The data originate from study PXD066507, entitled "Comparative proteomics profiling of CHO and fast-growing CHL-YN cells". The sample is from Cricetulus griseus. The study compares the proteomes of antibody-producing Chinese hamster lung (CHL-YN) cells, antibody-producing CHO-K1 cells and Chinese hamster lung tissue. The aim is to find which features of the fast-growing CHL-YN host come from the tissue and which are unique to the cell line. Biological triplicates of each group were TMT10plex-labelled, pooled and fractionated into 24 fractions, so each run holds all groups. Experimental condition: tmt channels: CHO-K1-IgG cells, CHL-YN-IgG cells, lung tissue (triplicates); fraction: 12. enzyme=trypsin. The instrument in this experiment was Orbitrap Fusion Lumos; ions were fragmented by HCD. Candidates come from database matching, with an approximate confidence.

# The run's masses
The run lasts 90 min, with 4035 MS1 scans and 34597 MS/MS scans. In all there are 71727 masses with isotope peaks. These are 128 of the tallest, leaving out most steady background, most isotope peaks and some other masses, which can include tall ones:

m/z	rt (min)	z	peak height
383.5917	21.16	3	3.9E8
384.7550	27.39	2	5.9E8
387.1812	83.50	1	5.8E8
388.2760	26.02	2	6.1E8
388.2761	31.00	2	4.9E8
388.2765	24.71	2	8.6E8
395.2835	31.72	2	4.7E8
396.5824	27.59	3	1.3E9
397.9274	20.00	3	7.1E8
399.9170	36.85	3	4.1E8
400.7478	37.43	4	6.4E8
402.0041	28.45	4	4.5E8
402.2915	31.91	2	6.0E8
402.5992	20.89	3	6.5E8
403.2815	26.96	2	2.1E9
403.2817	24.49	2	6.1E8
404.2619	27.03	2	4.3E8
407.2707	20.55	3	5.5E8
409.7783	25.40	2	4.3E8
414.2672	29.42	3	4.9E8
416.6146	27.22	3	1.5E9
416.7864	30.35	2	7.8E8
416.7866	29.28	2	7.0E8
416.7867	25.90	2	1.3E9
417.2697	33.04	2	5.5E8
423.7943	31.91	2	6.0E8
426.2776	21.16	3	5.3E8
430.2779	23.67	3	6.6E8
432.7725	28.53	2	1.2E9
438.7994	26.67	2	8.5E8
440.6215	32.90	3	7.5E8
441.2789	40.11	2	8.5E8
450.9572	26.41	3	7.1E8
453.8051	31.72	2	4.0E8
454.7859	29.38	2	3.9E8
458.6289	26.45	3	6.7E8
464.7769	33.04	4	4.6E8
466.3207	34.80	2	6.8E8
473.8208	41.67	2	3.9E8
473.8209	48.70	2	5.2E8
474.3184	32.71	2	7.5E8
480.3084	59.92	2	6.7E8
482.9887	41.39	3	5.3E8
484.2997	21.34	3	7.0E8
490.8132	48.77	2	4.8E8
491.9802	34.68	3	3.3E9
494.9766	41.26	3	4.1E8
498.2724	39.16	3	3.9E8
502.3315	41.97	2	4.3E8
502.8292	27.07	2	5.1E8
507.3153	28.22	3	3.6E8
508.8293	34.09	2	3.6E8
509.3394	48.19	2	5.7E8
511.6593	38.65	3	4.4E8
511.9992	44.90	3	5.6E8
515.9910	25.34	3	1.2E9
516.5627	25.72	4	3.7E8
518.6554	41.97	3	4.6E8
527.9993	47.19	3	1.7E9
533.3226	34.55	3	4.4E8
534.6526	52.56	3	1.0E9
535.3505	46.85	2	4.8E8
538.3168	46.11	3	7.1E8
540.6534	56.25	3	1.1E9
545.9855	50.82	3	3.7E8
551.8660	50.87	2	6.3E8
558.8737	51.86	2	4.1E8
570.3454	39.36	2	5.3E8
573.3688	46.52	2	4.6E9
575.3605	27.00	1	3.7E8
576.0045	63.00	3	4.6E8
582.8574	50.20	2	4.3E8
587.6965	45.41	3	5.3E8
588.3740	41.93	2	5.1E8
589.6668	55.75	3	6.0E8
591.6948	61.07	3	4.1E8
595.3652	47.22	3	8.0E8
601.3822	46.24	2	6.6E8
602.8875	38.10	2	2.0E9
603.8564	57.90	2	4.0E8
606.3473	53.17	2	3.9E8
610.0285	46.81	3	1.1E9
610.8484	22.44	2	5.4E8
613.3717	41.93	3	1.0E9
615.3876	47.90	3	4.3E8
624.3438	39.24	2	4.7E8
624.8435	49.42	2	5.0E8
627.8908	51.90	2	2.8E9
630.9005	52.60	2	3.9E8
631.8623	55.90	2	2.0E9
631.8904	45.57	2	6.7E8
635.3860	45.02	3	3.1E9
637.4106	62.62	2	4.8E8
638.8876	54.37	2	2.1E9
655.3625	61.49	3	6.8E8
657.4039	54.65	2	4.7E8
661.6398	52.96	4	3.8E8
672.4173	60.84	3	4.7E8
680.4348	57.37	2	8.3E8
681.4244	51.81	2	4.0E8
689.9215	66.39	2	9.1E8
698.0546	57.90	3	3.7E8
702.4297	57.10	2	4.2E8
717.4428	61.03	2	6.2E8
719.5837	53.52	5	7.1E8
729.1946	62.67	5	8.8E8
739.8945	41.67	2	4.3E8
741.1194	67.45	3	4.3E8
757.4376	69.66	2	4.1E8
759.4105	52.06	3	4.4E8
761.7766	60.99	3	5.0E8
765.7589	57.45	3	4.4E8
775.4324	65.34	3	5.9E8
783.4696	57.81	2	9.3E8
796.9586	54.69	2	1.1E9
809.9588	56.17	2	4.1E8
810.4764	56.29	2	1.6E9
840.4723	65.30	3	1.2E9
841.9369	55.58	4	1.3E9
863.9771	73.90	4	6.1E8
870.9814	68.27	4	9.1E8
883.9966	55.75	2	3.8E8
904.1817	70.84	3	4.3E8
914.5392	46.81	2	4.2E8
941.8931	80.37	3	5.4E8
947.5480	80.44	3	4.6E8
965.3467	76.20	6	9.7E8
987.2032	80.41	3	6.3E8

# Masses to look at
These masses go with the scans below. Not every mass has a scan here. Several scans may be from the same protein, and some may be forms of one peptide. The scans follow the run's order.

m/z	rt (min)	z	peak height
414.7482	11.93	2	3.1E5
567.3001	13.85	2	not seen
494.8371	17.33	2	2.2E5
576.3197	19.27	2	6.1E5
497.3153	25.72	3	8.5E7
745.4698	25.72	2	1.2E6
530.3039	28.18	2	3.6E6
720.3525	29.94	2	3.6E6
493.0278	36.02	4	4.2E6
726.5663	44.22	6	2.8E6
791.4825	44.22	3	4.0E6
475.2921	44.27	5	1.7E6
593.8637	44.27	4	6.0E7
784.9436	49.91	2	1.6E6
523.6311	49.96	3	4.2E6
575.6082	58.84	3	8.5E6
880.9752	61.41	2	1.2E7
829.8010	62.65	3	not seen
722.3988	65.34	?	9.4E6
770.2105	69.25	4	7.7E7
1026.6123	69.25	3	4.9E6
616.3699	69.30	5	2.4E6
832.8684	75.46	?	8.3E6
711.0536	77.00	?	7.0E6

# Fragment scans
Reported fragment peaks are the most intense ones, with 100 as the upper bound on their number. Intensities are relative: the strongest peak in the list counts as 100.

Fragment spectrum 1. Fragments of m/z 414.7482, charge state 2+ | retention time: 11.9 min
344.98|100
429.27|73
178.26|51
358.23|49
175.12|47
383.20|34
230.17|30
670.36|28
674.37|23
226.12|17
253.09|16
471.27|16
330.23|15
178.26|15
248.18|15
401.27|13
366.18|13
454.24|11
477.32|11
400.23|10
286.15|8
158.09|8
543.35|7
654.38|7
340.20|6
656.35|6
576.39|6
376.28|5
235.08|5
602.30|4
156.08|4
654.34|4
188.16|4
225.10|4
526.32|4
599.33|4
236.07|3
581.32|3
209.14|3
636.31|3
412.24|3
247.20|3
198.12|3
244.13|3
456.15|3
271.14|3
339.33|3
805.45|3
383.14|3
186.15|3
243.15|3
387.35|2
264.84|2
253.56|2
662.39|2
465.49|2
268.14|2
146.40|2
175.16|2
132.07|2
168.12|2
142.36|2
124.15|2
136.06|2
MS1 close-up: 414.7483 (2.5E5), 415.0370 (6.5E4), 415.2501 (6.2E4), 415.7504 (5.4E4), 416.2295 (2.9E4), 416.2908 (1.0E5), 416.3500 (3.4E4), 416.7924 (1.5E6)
Peak identities: -
Interpretation: unassigned

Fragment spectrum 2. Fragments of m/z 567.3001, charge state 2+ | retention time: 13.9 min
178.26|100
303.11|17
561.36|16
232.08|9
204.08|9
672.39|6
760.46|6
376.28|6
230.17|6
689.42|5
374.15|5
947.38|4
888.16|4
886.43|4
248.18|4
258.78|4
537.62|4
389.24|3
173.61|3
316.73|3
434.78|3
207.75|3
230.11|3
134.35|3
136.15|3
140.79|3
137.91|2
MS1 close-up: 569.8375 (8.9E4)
Peak identities: {"303.11": "b3", "561.36": "y3", "232.08": "b2", "204.08": "a2", "672.39": "y4-NH3", "760.46": "y5", "376.28": "y1", "230.17": "cleaved tag", "689.42": "y4", "374.15": "b4"}
Interpretation: C[Carbamidomethyl]AAAAQGQK[TMT6plex] (firm, 99%)
From: mRNA-capping enzyme (LOC100773893, A0A8C2QNY1)

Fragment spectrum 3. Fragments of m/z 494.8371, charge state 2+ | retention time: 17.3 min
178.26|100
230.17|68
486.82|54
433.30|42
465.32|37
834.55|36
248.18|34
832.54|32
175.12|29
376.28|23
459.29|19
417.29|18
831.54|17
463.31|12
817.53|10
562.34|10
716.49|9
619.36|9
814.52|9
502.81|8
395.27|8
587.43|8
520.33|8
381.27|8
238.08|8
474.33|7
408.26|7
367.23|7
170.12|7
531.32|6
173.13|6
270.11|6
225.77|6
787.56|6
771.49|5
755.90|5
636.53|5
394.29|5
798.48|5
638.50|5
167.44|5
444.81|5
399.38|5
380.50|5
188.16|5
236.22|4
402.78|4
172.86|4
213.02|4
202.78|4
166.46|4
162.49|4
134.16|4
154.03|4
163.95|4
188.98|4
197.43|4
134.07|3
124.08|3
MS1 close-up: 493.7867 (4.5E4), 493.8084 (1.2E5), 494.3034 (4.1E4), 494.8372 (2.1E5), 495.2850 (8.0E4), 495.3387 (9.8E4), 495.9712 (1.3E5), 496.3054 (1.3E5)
Peak identities: -
Interpretation: unidentified

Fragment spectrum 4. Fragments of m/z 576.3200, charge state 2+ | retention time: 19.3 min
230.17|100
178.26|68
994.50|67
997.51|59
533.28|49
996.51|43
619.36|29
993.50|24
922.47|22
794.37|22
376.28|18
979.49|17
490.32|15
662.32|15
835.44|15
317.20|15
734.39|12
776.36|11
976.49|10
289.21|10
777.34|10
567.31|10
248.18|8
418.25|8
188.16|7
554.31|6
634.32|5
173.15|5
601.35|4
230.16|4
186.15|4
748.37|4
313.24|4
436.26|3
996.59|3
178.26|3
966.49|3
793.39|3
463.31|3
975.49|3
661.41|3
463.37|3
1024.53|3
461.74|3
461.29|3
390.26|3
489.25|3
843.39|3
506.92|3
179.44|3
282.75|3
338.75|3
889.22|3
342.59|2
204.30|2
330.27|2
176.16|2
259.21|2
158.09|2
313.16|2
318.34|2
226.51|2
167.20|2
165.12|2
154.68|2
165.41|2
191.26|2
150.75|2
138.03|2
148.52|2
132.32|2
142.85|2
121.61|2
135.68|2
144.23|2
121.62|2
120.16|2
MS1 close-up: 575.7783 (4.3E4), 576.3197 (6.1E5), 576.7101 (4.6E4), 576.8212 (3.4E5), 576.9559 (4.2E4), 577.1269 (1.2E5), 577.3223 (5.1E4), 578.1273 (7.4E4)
Peak identities: {"230.17": "cleaved tag", "533.28": "b3", "619.36": "y4", "376.28": "y1", "490.32": "y3", "662.32": "b4", "835.44": "y6", "317.20": "b1", "776.36": "b6", "289.21": "a1", "567.31": "parent-H2O²⁺", "418.25": "a2", "634.32": "a4", "601.35": "y4-H2O", "748.37": "a6"}
Interpretation: [TMT6plex]-SESEGGK[TMT6plex] (good, 85%)
From: Voltage-dependent L-type calcium channel subunit alpha (Cacna1f, A0A8C2M4I5)

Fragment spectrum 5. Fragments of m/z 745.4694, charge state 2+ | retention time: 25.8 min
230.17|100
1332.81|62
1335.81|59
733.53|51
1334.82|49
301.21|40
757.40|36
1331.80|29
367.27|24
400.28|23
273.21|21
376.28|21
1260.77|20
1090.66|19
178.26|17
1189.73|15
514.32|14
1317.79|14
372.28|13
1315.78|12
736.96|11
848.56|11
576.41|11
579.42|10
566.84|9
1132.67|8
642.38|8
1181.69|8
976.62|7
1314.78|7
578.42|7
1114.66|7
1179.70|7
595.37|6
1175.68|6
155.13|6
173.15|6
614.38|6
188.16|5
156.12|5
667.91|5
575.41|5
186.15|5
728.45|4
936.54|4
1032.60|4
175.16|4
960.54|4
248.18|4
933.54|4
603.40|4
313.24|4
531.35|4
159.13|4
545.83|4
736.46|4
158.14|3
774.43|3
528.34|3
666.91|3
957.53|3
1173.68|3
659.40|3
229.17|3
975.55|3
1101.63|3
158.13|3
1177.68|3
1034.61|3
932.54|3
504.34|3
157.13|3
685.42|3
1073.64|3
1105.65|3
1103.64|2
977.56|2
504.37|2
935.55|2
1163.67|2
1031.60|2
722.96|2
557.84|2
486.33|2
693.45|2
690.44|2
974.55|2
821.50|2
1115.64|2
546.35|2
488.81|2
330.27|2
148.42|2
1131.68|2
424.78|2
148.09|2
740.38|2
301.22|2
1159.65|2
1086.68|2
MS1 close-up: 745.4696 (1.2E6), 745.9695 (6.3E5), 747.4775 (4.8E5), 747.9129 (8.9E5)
Peak identities: {"230.17": "cleaved tag", "733.53": "y2", "301.21": "b1", "757.40": "b5", "400.28": "b2", "273.21": "a1", "376.28": "y1", "1090.66": "y5", "1189.73": "y6", "514.32": "b3", "372.28": "a2", "736.96": "parent-NH3²⁺", "848.56": "y3", "642.38": "b4", "976.62": "y4", "1114.66": "b6", "595.37": "y6²⁺", "614.38": "a4", "545.83": "y5²⁺", "736.46": "parent-H2O²⁺", "1073.64": "y5-NH3", "557.84": "b6²⁺", "486.33": "a3", "488.81": "y4²⁺", "740.38": "b5-NH3"}
Interpretation: [TMT6plex]-AVNQDK[TMT6plex]K[TMT6plex] (firm, 99%)
From: Calcium-transporting ATPase (Atp2a2, A0A8C2LKN4)

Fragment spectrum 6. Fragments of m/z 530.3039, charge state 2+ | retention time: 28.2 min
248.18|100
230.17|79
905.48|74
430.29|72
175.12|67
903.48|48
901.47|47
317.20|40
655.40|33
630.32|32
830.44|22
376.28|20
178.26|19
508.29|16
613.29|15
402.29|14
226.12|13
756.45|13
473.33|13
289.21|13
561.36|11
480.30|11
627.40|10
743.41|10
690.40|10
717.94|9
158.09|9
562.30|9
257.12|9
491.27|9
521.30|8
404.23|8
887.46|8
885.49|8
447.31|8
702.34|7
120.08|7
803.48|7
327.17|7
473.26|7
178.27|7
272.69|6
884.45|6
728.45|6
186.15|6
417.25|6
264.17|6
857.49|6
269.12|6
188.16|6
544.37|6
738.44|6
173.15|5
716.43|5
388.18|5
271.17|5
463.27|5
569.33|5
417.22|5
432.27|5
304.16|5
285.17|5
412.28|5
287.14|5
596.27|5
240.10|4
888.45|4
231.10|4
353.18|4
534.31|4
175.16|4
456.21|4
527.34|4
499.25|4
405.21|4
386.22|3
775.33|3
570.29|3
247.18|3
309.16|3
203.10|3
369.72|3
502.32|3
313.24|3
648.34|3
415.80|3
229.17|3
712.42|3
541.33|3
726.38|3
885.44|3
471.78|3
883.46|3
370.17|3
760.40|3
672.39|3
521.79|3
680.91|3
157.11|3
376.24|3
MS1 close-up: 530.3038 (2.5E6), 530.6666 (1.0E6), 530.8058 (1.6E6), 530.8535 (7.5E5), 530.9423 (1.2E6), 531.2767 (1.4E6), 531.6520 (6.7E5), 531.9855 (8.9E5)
Peak identities: {"230.17": "cleaved tag", "430.29": "b2", "175.12": "y1", "317.20": "b1", "655.40": "b4", "630.32": "y5", "613.29": "y5-NH3", "402.29": "a2", "756.45": "b5", "289.21": "a1", "627.40": "a4", "743.41": "y6", "158.09": "y1-NH3", "521.30": "parent-H2O²⁺", "885.49": "b6", "327.17": "internal PQT", "728.45": "a5", "857.49": "a6", "738.44": "b5-H2O", "388.18": "y3-NH3", "304.16": "y2", "412.28": "b2-H2O", "287.14": "y2-NH3", "456.21": "internal PQTE", "527.34": "b3", "405.21": "y3", "309.16": "internal PQT-H2O", "726.38": "y6-NH3", "521.79": "parent-NH3²⁺", "157.11": "y1-H2O"}
Interpretation: [TMT6plex]-SLPQTER (firm, 99%)
From: AN1-type zinc finger protein 1 isoform X2 (Zfand1, A0A9J7JDI8)

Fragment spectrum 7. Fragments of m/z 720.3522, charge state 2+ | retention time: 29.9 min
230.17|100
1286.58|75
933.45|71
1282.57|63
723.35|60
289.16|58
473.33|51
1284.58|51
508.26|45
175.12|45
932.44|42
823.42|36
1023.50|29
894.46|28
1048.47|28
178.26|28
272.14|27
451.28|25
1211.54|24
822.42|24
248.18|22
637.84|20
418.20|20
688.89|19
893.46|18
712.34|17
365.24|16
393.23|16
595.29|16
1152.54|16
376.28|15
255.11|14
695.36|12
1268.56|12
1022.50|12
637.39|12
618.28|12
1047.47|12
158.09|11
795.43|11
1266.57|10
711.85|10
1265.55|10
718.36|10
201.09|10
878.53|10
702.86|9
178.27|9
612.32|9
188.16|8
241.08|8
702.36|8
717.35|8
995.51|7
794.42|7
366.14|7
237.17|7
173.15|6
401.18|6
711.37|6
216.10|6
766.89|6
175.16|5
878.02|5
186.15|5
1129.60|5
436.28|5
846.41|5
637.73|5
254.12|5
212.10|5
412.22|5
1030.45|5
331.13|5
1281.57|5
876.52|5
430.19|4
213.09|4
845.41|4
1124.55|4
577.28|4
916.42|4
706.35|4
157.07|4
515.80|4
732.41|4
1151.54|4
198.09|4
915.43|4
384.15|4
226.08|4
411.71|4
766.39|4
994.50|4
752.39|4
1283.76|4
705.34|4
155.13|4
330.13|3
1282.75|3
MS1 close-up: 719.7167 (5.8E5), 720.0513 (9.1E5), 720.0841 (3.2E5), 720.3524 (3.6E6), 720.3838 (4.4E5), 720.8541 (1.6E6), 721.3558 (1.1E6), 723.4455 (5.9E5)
Peak identities: {"230.17": "cleaved tag", "723.35": "b4", "289.16": "y2", "508.26": "b2", "175.12": "y1", "932.44": "y8", "272.14": "y2-NH3", "822.42": "b5", "418.20": "y3", "893.46": "b6", "365.24": "a1", "393.23": "b1", "595.29": "b3", "695.36": "a4", "1022.50": "b7", "618.28": "y5", "1047.47": "y9", "158.09": "y1-NH3", "717.35": "y6", "794.42": "a5", "401.18": "y3-NH3", "846.41": "y7 M+1", "1030.45": "y9-NH3", "331.13": "internal DSQ", "430.19": "internal DSQV", "845.41": "y7", "577.28": "b3-H2O", "1151.54": "b8", "915.43": "y8-NH3", "994.50": "a7", "705.34": "b4-H2O", "330.13": "internal AEE"}
Interpretation: [TMT6plex]-YDSQVAEENR (firm, 99%)
From: mRNA-capping enzyme (LOC100773893, A0A8C2QNY1)

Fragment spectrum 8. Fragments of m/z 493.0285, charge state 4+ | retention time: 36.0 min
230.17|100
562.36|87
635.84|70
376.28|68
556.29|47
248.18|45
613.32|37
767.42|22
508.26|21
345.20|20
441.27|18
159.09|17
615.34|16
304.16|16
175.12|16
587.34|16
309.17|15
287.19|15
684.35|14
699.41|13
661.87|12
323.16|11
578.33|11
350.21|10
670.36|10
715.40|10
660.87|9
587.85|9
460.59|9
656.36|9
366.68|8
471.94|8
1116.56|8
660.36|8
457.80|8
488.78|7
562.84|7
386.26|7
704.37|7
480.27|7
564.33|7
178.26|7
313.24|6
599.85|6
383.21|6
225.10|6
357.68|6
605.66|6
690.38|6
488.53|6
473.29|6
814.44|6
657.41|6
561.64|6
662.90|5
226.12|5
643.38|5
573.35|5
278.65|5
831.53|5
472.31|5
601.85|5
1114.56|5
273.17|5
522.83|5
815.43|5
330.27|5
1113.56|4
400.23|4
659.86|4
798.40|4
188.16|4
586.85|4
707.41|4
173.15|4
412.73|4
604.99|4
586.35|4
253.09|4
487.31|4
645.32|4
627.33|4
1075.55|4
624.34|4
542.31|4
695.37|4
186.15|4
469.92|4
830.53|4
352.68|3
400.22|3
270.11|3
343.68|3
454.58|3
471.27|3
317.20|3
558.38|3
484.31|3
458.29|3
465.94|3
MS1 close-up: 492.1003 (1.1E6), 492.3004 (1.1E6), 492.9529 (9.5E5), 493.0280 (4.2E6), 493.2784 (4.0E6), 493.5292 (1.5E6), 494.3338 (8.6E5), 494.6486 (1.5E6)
Peak identities: {"230.17": "cleaved tag", "562.36": "y2", "635.84": "b9²⁺", "376.28": "y1", "556.29": "b4", "613.32": "b5", "441.27": "b3", "159.09": "immonium W", "287.19": "b1", "684.35": "b6", "699.41": "y3", "578.33": "b8²⁺", "350.21": "y3²⁺", "656.36": "a6", "471.94": "y8³⁺", "488.78": "parent-NH3⁴⁺", "704.37": "b10²⁺", "225.10": "internal DH-CO", "488.53": "parent-H2O⁴⁺", "473.29": "internal K[TMT6plex]D", "814.44": "y4", "561.64": "y11³⁺", "643.38": "y6²⁺", "472.31": "internal NK[TMT6plex]", "273.17": "y2-NH3²⁺", "798.40": "b7", "707.41": "y8²⁺", "586.35": "y5²⁺", "253.09": "internal DH", "627.33": "b9-NH3²⁺", "695.37": "b10-H2O²⁺", "469.92": "b10³⁺", "270.11": "internal PGD"}
Interpretation: [TMT6plex]-GPGDGANK[TMT6plex]DHWK[TMT6plex] (firm, 99%)
From: Eukaryotic translation initiation factor 4B (Eif4b, G3IH96)

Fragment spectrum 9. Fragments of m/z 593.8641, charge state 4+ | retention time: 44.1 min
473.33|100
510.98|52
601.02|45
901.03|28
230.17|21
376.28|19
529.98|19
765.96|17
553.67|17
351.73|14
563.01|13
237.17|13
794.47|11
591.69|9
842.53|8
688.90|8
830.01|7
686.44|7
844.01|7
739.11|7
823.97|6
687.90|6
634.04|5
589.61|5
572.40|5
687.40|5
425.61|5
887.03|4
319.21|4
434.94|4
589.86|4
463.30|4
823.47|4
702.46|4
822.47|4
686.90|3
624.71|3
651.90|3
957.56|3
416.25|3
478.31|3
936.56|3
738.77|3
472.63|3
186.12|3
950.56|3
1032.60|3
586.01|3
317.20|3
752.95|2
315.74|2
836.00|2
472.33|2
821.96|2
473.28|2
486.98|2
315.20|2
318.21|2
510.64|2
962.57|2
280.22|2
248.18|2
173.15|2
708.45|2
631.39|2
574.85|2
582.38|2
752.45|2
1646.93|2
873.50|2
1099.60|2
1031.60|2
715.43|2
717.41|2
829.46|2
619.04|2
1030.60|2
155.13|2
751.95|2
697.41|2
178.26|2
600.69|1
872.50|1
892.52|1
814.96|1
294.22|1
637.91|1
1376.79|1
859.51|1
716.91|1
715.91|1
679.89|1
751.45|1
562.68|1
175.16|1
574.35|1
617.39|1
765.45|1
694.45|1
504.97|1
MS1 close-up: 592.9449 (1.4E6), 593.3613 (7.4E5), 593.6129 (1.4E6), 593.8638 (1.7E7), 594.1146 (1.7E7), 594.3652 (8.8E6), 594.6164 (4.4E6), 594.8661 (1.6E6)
Peak identities: {"473.33": "y2", "510.98": "b7³⁺", "601.02": "b10³⁺", "901.03": "b10²⁺", "230.17": "cleaved tag", "376.28": "y1", "529.98": "b8³⁺", "765.96": "b7²⁺", "351.73": "b2²⁺", "563.01": "b9³⁺", "237.17": "y2²⁺", "794.47": "b8²⁺", "842.53": "y6", "686.44": "y4", "844.01": "b9²⁺", "634.04": "b11³⁺", "589.61": "parent-NH3⁴⁺", "572.40": "y3", "434.94": "b5³⁺", "589.86": "parent-NH3⁴⁺ M+1", "702.46": "b2", "651.90": "b5²⁺", "957.56": "y7", "416.25": "b3²⁺", "472.63": "b6³⁺", "950.56": "b11²⁺", "836.00": "y11²⁺", "473.28": "b4²⁺", "708.45": "b6²⁺", "892.52": "b10-NH3²⁺", "294.22": "b1²⁺"}
Interpretation: [TMT6plex]-K[TMT6plex]DENK[TMT6plex]IDGVNVPK[TMT6plex] (firm, 99%)
From: Eukaryotic translation initiation factor 4B (Eif4b, G3IH96)

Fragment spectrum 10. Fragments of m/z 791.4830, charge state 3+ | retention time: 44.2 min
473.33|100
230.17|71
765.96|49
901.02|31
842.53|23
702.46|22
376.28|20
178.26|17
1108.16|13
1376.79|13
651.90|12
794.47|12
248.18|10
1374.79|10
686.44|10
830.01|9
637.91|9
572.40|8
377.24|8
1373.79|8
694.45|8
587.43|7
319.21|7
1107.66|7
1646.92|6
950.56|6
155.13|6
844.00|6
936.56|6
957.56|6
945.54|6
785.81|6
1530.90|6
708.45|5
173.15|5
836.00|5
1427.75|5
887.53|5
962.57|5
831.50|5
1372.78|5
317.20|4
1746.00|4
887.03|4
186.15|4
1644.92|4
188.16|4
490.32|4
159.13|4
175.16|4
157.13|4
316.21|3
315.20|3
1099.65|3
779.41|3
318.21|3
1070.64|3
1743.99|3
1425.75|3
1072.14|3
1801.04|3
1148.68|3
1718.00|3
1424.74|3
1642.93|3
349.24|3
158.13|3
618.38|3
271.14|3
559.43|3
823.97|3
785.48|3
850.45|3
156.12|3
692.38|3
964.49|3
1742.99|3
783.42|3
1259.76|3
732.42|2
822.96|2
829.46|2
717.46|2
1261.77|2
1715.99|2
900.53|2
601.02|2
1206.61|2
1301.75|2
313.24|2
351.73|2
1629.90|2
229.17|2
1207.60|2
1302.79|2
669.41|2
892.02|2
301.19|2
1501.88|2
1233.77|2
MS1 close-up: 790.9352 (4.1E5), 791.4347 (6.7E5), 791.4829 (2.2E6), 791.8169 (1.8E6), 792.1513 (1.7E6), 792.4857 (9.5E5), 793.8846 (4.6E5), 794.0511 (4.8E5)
The same neutral mass as scan 9, in a different charge state and at about the same time. The peaks in common include that scan's b11²⁺, y1, y2, y3, y4, y6, y7 and y11²⁺.
Peak identities: {"473.33": "y2", "230.17": "cleaved tag", "765.96": "b7²⁺", "901.02": "b10²⁺", "842.53": "y6", "702.46": "b2", "376.28": "y1", "651.90": "b5²⁺", "794.47": "b8²⁺", "686.44": "y4", "572.40": "y3", "587.43": "b1", "950.56": "b11²⁺", "844.00": "b9²⁺", "957.56": "y7", "945.54": "b4", "785.81": "parent-NH3³⁺", "1530.90": "b7", "708.45": "b6²⁺", "836.00": "y11²⁺", "831.50": "b3", "1070.64": "y8", "1801.04": "b10", "271.14": "internal GVN", "559.43": "a1", "785.48": "parent-H2O³⁺", "351.73": "b2²⁺", "1302.79": "b5", "669.41": "y4-NH3", "892.02": "b10-H2O²⁺"}
Interpretation: [TMT6plex]-K[TMT6plex]DENK[TMT6plex]IDGVNVPK[TMT6plex] (firm, 99%)
From: Eukaryotic translation initiation factor 4B (Eif4b, G3IH96)

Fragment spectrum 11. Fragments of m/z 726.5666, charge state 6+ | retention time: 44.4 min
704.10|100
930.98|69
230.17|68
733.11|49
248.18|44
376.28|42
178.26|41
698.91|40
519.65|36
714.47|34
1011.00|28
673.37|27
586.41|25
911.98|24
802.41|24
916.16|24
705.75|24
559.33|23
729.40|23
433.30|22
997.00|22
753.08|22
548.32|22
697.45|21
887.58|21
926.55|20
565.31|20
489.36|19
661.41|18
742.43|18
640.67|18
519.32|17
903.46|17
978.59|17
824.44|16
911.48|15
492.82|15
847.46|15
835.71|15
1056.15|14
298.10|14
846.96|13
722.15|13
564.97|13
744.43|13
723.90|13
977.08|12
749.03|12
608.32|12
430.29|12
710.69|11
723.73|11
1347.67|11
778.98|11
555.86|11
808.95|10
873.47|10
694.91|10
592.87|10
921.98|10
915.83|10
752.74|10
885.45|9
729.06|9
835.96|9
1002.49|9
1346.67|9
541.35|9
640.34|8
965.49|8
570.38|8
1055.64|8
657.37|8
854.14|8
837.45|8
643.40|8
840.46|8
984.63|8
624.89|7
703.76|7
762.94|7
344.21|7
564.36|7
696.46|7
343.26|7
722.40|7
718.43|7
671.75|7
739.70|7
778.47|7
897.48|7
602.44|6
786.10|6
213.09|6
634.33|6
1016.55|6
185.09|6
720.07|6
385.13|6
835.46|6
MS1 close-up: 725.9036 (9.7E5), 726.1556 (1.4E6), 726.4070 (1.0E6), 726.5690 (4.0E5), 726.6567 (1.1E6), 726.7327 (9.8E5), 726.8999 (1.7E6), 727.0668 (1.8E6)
Peak identities: {"704.10": "y13³⁺", "930.98": "b12²⁺", "230.17": "cleaved tag", "733.11": "y14³⁺", "376.28": "y1", "714.47": "y4", "1011.00": "b13²⁺", "673.37": "b4", "586.41": "y3", "802.41": "b5", "559.33": "b3", "697.45": "y4-NH3", "926.55": "y6", "489.36": "y2", "903.46": "b6", "1056.15": "y13²⁺ M+1", "744.43": "b9²⁺", "723.90": "parent-NH3⁶⁺ M+1", "749.03": "b15³⁺", "430.29": "b2", "723.73": "parent-NH3⁶⁺", "808.95": "b10²⁺", "873.47": "b11²⁺", "921.98": "b12-H2O²⁺", "885.45": "b6-H2O", "1002.49": "b13-NH3²⁺", "1055.64": "y13²⁺", "657.37": "internal SK[TMT6plex]PD", "643.40": "internal PTSK[TMT6plex]", "696.46": "y4-H2O", "671.75": "y12³⁺", "1016.55": "b7", "385.13": "internal C[Carbamidomethyl]HS"}
Interpretation: [TMT6plex]-SLENETLNK[TMT6plex]EEDC[Carbamidomethyl]HSPTSK[TMT6plex]PSK[TMT6plex]PDQPLK[TMT6plex] (firm, 99%)
From: Eukaryotic translation initiation factor 4B (Eif4b, G3IH96)

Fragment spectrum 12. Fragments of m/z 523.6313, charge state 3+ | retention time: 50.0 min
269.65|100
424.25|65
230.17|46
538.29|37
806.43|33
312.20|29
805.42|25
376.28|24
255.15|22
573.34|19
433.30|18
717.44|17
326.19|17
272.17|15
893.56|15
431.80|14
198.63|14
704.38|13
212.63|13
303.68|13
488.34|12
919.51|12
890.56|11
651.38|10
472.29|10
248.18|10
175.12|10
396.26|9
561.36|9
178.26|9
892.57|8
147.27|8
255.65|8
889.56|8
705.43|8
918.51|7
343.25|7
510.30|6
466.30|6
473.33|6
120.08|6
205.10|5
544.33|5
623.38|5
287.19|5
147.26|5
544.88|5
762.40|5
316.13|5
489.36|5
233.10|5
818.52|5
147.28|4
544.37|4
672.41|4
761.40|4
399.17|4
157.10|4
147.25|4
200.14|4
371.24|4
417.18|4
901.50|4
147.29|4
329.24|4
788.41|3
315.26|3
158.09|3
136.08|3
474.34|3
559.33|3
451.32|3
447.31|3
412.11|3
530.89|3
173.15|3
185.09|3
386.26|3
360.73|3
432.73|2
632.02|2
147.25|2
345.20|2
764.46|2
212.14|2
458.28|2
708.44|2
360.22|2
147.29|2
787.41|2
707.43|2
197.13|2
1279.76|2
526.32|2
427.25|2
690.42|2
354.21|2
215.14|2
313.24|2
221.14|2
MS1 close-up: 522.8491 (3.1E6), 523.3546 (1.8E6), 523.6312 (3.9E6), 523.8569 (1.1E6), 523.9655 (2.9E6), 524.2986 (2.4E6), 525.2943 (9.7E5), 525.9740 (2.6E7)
Peak identities: {"269.65": "b3²⁺", "424.25": "b2", "230.17": "cleaved tag", "538.29": "b3", "805.42": "y7", "255.15": "y2-NH3", "573.34": "y5", "326.19": "b4²⁺", "272.17": "y2", "704.38": "y6", "212.63": "b2²⁺", "651.38": "b4", "472.29": "y4", "175.12": "y1", "396.26": "a2", "918.51": "y8", "510.30": "a3", "205.10": "internal TM-CO", "623.38": "a4", "287.19": "b1", "233.10": "internal TM", "371.24": "y3", "158.09": "y1-NH3", "764.46": "b5", "787.41": "y7-H2O", "197.13": "internal VP", "354.21": "y3-NH3", "215.14": "internal LT"}
Interpretation: [TMT6plex]-GHNLLTMTTVPR (firm, 99%)
From: Amine oxidase (Aoc3, A0A9J7JZN1)

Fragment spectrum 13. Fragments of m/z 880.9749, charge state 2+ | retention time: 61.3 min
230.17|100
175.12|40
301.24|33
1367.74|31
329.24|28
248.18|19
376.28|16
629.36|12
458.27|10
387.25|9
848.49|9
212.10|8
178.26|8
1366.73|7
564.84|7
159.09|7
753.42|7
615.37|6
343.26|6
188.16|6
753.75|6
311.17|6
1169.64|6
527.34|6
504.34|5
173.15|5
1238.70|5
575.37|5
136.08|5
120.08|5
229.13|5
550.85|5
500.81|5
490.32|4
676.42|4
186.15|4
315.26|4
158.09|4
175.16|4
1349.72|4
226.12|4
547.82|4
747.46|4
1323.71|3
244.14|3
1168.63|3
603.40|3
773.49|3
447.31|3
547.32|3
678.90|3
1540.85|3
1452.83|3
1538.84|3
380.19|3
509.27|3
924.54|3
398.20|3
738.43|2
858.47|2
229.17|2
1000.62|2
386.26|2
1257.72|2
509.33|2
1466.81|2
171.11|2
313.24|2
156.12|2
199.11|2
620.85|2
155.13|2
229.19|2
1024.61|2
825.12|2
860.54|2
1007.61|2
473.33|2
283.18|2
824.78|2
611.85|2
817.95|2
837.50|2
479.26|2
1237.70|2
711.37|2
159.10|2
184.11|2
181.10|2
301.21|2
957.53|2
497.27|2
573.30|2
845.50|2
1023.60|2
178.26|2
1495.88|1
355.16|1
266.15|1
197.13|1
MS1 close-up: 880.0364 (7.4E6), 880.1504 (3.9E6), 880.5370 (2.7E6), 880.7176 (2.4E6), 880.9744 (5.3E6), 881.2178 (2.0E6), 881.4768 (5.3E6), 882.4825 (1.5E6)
Peak identities: -
Interpretation: no peptide assigned

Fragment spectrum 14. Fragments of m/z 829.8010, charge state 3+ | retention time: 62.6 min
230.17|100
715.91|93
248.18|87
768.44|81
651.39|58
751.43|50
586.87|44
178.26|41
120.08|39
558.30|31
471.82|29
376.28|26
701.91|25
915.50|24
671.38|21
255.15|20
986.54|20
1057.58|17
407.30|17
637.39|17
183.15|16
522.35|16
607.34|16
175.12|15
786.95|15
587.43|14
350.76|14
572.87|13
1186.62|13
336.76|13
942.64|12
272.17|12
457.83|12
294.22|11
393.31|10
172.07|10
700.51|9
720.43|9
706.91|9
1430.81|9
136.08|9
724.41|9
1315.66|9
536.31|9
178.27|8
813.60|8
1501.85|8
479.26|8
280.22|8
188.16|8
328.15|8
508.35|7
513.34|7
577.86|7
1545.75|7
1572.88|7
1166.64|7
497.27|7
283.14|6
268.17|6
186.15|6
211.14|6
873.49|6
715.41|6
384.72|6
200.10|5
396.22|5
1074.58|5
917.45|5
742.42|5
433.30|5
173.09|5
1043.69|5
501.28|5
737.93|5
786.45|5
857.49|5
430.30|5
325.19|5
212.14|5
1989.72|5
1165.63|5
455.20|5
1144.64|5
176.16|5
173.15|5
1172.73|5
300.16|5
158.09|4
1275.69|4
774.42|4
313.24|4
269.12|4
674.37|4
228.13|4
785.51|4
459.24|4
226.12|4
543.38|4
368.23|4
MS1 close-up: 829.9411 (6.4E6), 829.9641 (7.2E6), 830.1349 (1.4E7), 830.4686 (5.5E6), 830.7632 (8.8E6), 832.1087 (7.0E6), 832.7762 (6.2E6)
Peak identities: {"230.17": "cleaved tag", "715.91": "b8²⁺", "768.44": "y8", "651.39": "b7²⁺", "751.43": "b9²⁺", "586.87": "b6²⁺", "120.08": "immonium F", "558.30": "y6", "471.82": "b4²⁺", "915.50": "y9", "671.38": "y7", "255.15": "y2-NH3", "986.54": "y10", "1057.58": "y11", "407.30": "b3²⁺", "183.15": "internal PL-CO", "522.35": "b5²⁺", "175.12": "y1", "786.95": "b10²⁺", "587.43": "b1", "350.76": "b2²⁺", "1186.62": "y12", "942.64": "b4", "272.17": "y2", "294.22": "b1²⁺", "700.51": "b2", "706.91": "b8-H2O²⁺", "1430.81": "b8", "1315.66": "y13", "813.60": "b3", "1501.85": "b9", "513.34": "b5-H2O²⁺", "577.86": "b6-H2O²⁺", "1545.75": "y15", "1572.88": "b10", "497.27": "internal PLGGAT", "268.17": "internal PLG", "211.14": "internal PL", "384.72": "y8²⁺", "396.22": "internal PLGGA", "742.42": "b9-H2O²⁺", "173.09": "internal AT", "1043.69": "b5", "501.28": "y5", "325.19": "internal PLGG", "1172.73": "b6", "158.09": "y1-NH3", "228.13": "internal LGG"}
Interpretation: [TMT6plex]-K[TMT6plex]LLETEEEAAFPLGGATPR (firm, 99%)
From: Amine oxidase (Aoc3, A0A9J7JZN1)

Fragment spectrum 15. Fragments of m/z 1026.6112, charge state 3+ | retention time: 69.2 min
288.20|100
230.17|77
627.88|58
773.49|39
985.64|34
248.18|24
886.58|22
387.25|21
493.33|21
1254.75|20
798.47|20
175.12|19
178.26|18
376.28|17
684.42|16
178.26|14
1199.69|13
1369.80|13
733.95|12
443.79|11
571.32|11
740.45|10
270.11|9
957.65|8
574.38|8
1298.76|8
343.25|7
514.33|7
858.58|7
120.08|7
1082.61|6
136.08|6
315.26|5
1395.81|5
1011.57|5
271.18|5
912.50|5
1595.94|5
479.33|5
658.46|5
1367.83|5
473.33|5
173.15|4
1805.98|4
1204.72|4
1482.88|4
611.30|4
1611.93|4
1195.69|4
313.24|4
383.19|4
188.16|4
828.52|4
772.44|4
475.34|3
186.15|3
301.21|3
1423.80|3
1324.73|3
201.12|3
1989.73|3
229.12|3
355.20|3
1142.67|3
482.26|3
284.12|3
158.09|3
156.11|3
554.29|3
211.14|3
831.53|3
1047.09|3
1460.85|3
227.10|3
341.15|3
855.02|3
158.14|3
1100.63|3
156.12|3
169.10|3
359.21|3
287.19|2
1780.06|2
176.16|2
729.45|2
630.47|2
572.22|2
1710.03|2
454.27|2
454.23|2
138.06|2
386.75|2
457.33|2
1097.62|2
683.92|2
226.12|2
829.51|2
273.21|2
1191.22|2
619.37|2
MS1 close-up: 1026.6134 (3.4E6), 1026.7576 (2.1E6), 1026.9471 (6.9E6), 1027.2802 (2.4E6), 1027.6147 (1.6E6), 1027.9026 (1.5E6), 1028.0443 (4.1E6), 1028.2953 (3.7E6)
Peak identities: {"288.20": "y2", "230.17": "cleaved tag", "627.88": "b8²⁺", "773.49": "b3", "985.64": "b5", "886.58": "b4", "387.25": "b3²⁺", "493.33": "b5²⁺", "1254.75": "b8", "798.47": "b11²⁺", "175.12": "y1", "684.42": "b9²⁺", "1199.69": "y9", "1369.80": "y11", "733.95": "b10²⁺", "443.79": "b4²⁺", "571.32": "y5", "270.11": "internal PGD", "957.65": "a5", "1298.76": "y10", "514.33": "y7²⁺", "858.58": "a4", "1395.81": "b21²⁺", "271.18": "y2-NH3", "1595.94": "b11", "658.46": "b2", "1367.83": "b9", "1204.72": "b17²⁺", "1482.88": "y12", "611.30": "internal PGDIVE", "1611.93": "y13", "383.19": "internal PGDI", "301.21": "b1", "201.12": "internal DI-CO", "229.12": "internal DI", "1142.67": "y8", "482.26": "internal PGDIV", "284.12": "internal PAD", "158.09": "y1-NH3", "554.29": "y5-NH3", "1047.09": "y18²⁺", "855.02": "b12²⁺", "169.10": "internal PA", "1780.06": "b13", "630.47": "a2", "457.33": "internal K[TMT6plex]V", "273.21": "a1"}
Interpretation: [TMT6plex]-AK[TMT6plex]DIVPGDIVEIAVGDK[TMT6plex]VPADIR (firm, 99%)
From: Calcium-transporting ATPase (Atp2a2, A0A8C2LKN4)

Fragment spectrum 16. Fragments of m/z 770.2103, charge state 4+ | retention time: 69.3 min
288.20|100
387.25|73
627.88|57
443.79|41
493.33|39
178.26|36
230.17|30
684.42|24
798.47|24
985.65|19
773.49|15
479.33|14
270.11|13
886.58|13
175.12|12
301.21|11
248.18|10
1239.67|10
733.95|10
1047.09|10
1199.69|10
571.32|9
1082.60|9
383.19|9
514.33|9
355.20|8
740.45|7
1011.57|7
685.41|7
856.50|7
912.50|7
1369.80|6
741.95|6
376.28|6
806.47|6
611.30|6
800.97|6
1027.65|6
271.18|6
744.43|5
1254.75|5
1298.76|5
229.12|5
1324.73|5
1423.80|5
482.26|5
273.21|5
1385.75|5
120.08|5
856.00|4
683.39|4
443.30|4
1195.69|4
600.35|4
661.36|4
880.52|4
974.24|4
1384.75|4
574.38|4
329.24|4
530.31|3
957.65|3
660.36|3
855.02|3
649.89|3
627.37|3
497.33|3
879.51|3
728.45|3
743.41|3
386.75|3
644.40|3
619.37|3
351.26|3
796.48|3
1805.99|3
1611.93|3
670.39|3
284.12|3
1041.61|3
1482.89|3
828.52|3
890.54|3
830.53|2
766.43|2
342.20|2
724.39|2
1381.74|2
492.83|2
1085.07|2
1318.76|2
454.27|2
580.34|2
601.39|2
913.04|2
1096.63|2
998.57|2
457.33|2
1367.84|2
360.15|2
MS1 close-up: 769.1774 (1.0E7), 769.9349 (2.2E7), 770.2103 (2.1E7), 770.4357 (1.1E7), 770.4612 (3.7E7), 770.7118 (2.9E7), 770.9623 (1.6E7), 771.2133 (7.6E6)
Same neutral mass as scan 15, at another charge and at about the same time. Recurring here: scan 15's y5, y7²⁺, y9, y10, y11, y12, y13 and y18²⁺.
Peak identities: {"288.20": "y2", "387.25": "b3²⁺", "627.88": "b8²⁺", "443.79": "b4²⁺", "493.33": "b5²⁺", "230.17": "cleaved tag", "684.42": "b9²⁺", "798.47": "b11²⁺", "985.65": "b5", "773.49": "b3", "270.11": "internal PGD", "886.58": "b4", "175.12": "y1", "301.21": "b1", "733.95": "b10²⁺", "1047.09": "y18²⁺", "1199.69": "y9", "571.32": "y5", "383.19": "internal PGDI", "514.33": "y7²⁺", "685.41": "y11²⁺", "856.50": "y14²⁺ M+1", "1369.80": "y11", "741.95": "y12²⁺", "806.47": "y13²⁺", "611.30": "internal PGDIVE", "1027.65": "y7", "271.18": "y2-NH3", "1254.75": "b8", "1298.76": "y10", "229.12": "internal DI", "482.26": "internal PGDIV", "273.21": "a1", "856.00": "y14²⁺", "600.35": "y9²⁺", "530.31": "internal GDK[TMT6plex]", "957.65": "a5", "855.02": "b12²⁺", "649.89": "y10²⁺", "1611.93": "y13", "670.39": "y6", "284.12": "internal PAD", "1482.89": "y12", "890.54": "b13²⁺", "342.20": "internal IVE", "1096.63": "y19²⁺", "998.57": "y17²⁺", "457.33": "internal K[TMT6plex]V", "1367.84": "b9"}
Interpretation: [TMT6plex]-AK[TMT6plex]DIVPGDIVEIAVGDK[TMT6plex]VPADIR (firm, 99%)
From: Calcium-transporting ATPase (Atp2a2, A0A8C2LKN4)

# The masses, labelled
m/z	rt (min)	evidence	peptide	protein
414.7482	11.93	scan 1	unknown	-
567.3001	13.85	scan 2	C[Carbamidomethyl]AAAAQGQK[TMT6plex]	mRNA-capping enzyme (A0A8C2QNY1)
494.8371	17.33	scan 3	unknown	-
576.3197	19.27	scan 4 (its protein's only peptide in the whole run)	[TMT6plex]-SESEGGK[TMT6plex]	Cacna1f (rests on one peptide)
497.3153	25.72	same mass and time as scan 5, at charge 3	[TMT6plex]-AVNQDK[TMT6plex]K[TMT6plex]	Atp2a2
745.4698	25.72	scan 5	[TMT6plex]-AVNQDK[TMT6plex]K[TMT6plex]	Atp2a2
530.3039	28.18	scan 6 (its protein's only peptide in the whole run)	[TMT6plex]-SLPQTER	Zfand1 (rests on one peptide)
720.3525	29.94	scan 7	[TMT6plex]-YDSQVAEENR	mRNA-capping enzyme (A0A8C2QNY1)
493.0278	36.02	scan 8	[TMT6plex]-GPGDGANK[TMT6plex]DHWK[TMT6plex]	Eif4b
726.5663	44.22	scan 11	[TMT6plex]-SLENETLNK[TMT6plex]EEDC[Carbamidomethyl]HSPTSK[TMT6plex]PSK[TMT6plex]PDQPLK[TMT6plex]	Eif4b
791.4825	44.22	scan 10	[TMT6plex]-K[TMT6plex]DENK[TMT6plex]IDGVNVPK[TMT6plex]	Eif4b
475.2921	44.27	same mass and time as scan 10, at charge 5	[TMT6plex]-K[TMT6plex]DENK[TMT6plex]IDGVNVPK[TMT6plex]	Eif4b
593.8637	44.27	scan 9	[TMT6plex]-K[TMT6plex]DENK[TMT6plex]IDGVNVPK[TMT6plex]	Eif4b
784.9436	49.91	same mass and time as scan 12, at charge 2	[TMT6plex]-GHNLLTMTTVPR	Aoc3
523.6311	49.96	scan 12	[TMT6plex]-GHNLLTMTTVPR	Aoc3
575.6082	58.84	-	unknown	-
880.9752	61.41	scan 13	unknown	-
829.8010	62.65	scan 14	[TMT6plex]-K[TMT6plex]LLETEEEAAFPLGGATPR	Aoc3
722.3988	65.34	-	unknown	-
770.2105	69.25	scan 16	[TMT6plex]-AK[TMT6plex]DIVPGDIVEIAVGDK[TMT6plex]VPADIR	Atp2a2
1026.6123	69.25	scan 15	[TMT6plex]-AK[TMT6plex]DIVPGDIVEIAVGDK[TMT6plex]VPADIR	Atp2a2
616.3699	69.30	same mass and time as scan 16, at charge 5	[TMT6plex]-AK[TMT6plex]DIVPGDIVEIAVGDK[TMT6plex]VPADIR	Atp2a2
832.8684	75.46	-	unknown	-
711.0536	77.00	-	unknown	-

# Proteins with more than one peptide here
- Scans 2 and 7: 2 peptides of mRNA-capping enzyme (LOC100773893, A0A8C2QNY1). These scans cover residues 35-44 and 565-573 of its 597 residues.
- Scans 5, 15 and 16: 2 peptides of Calcium-transporting ATPase (Atp2a2, A0A8C2LKN4). These scans cover residues 142-164 and 199-205 of its 1042 residues.
- Scans 8, 9, 10 and 11: 3 peptides of Eukaryotic translation initiation factor 4B (Eif4b, G3IH96). These scans cover residues 450-477, 530-542 and 551-562 of its 616 residues.
- Scans 12 and 14: 2 peptides of Amine oxidase (Aoc3, A0A9J7JZN1). These scans cover residues 205-216 and 567-585 of its 763 residues.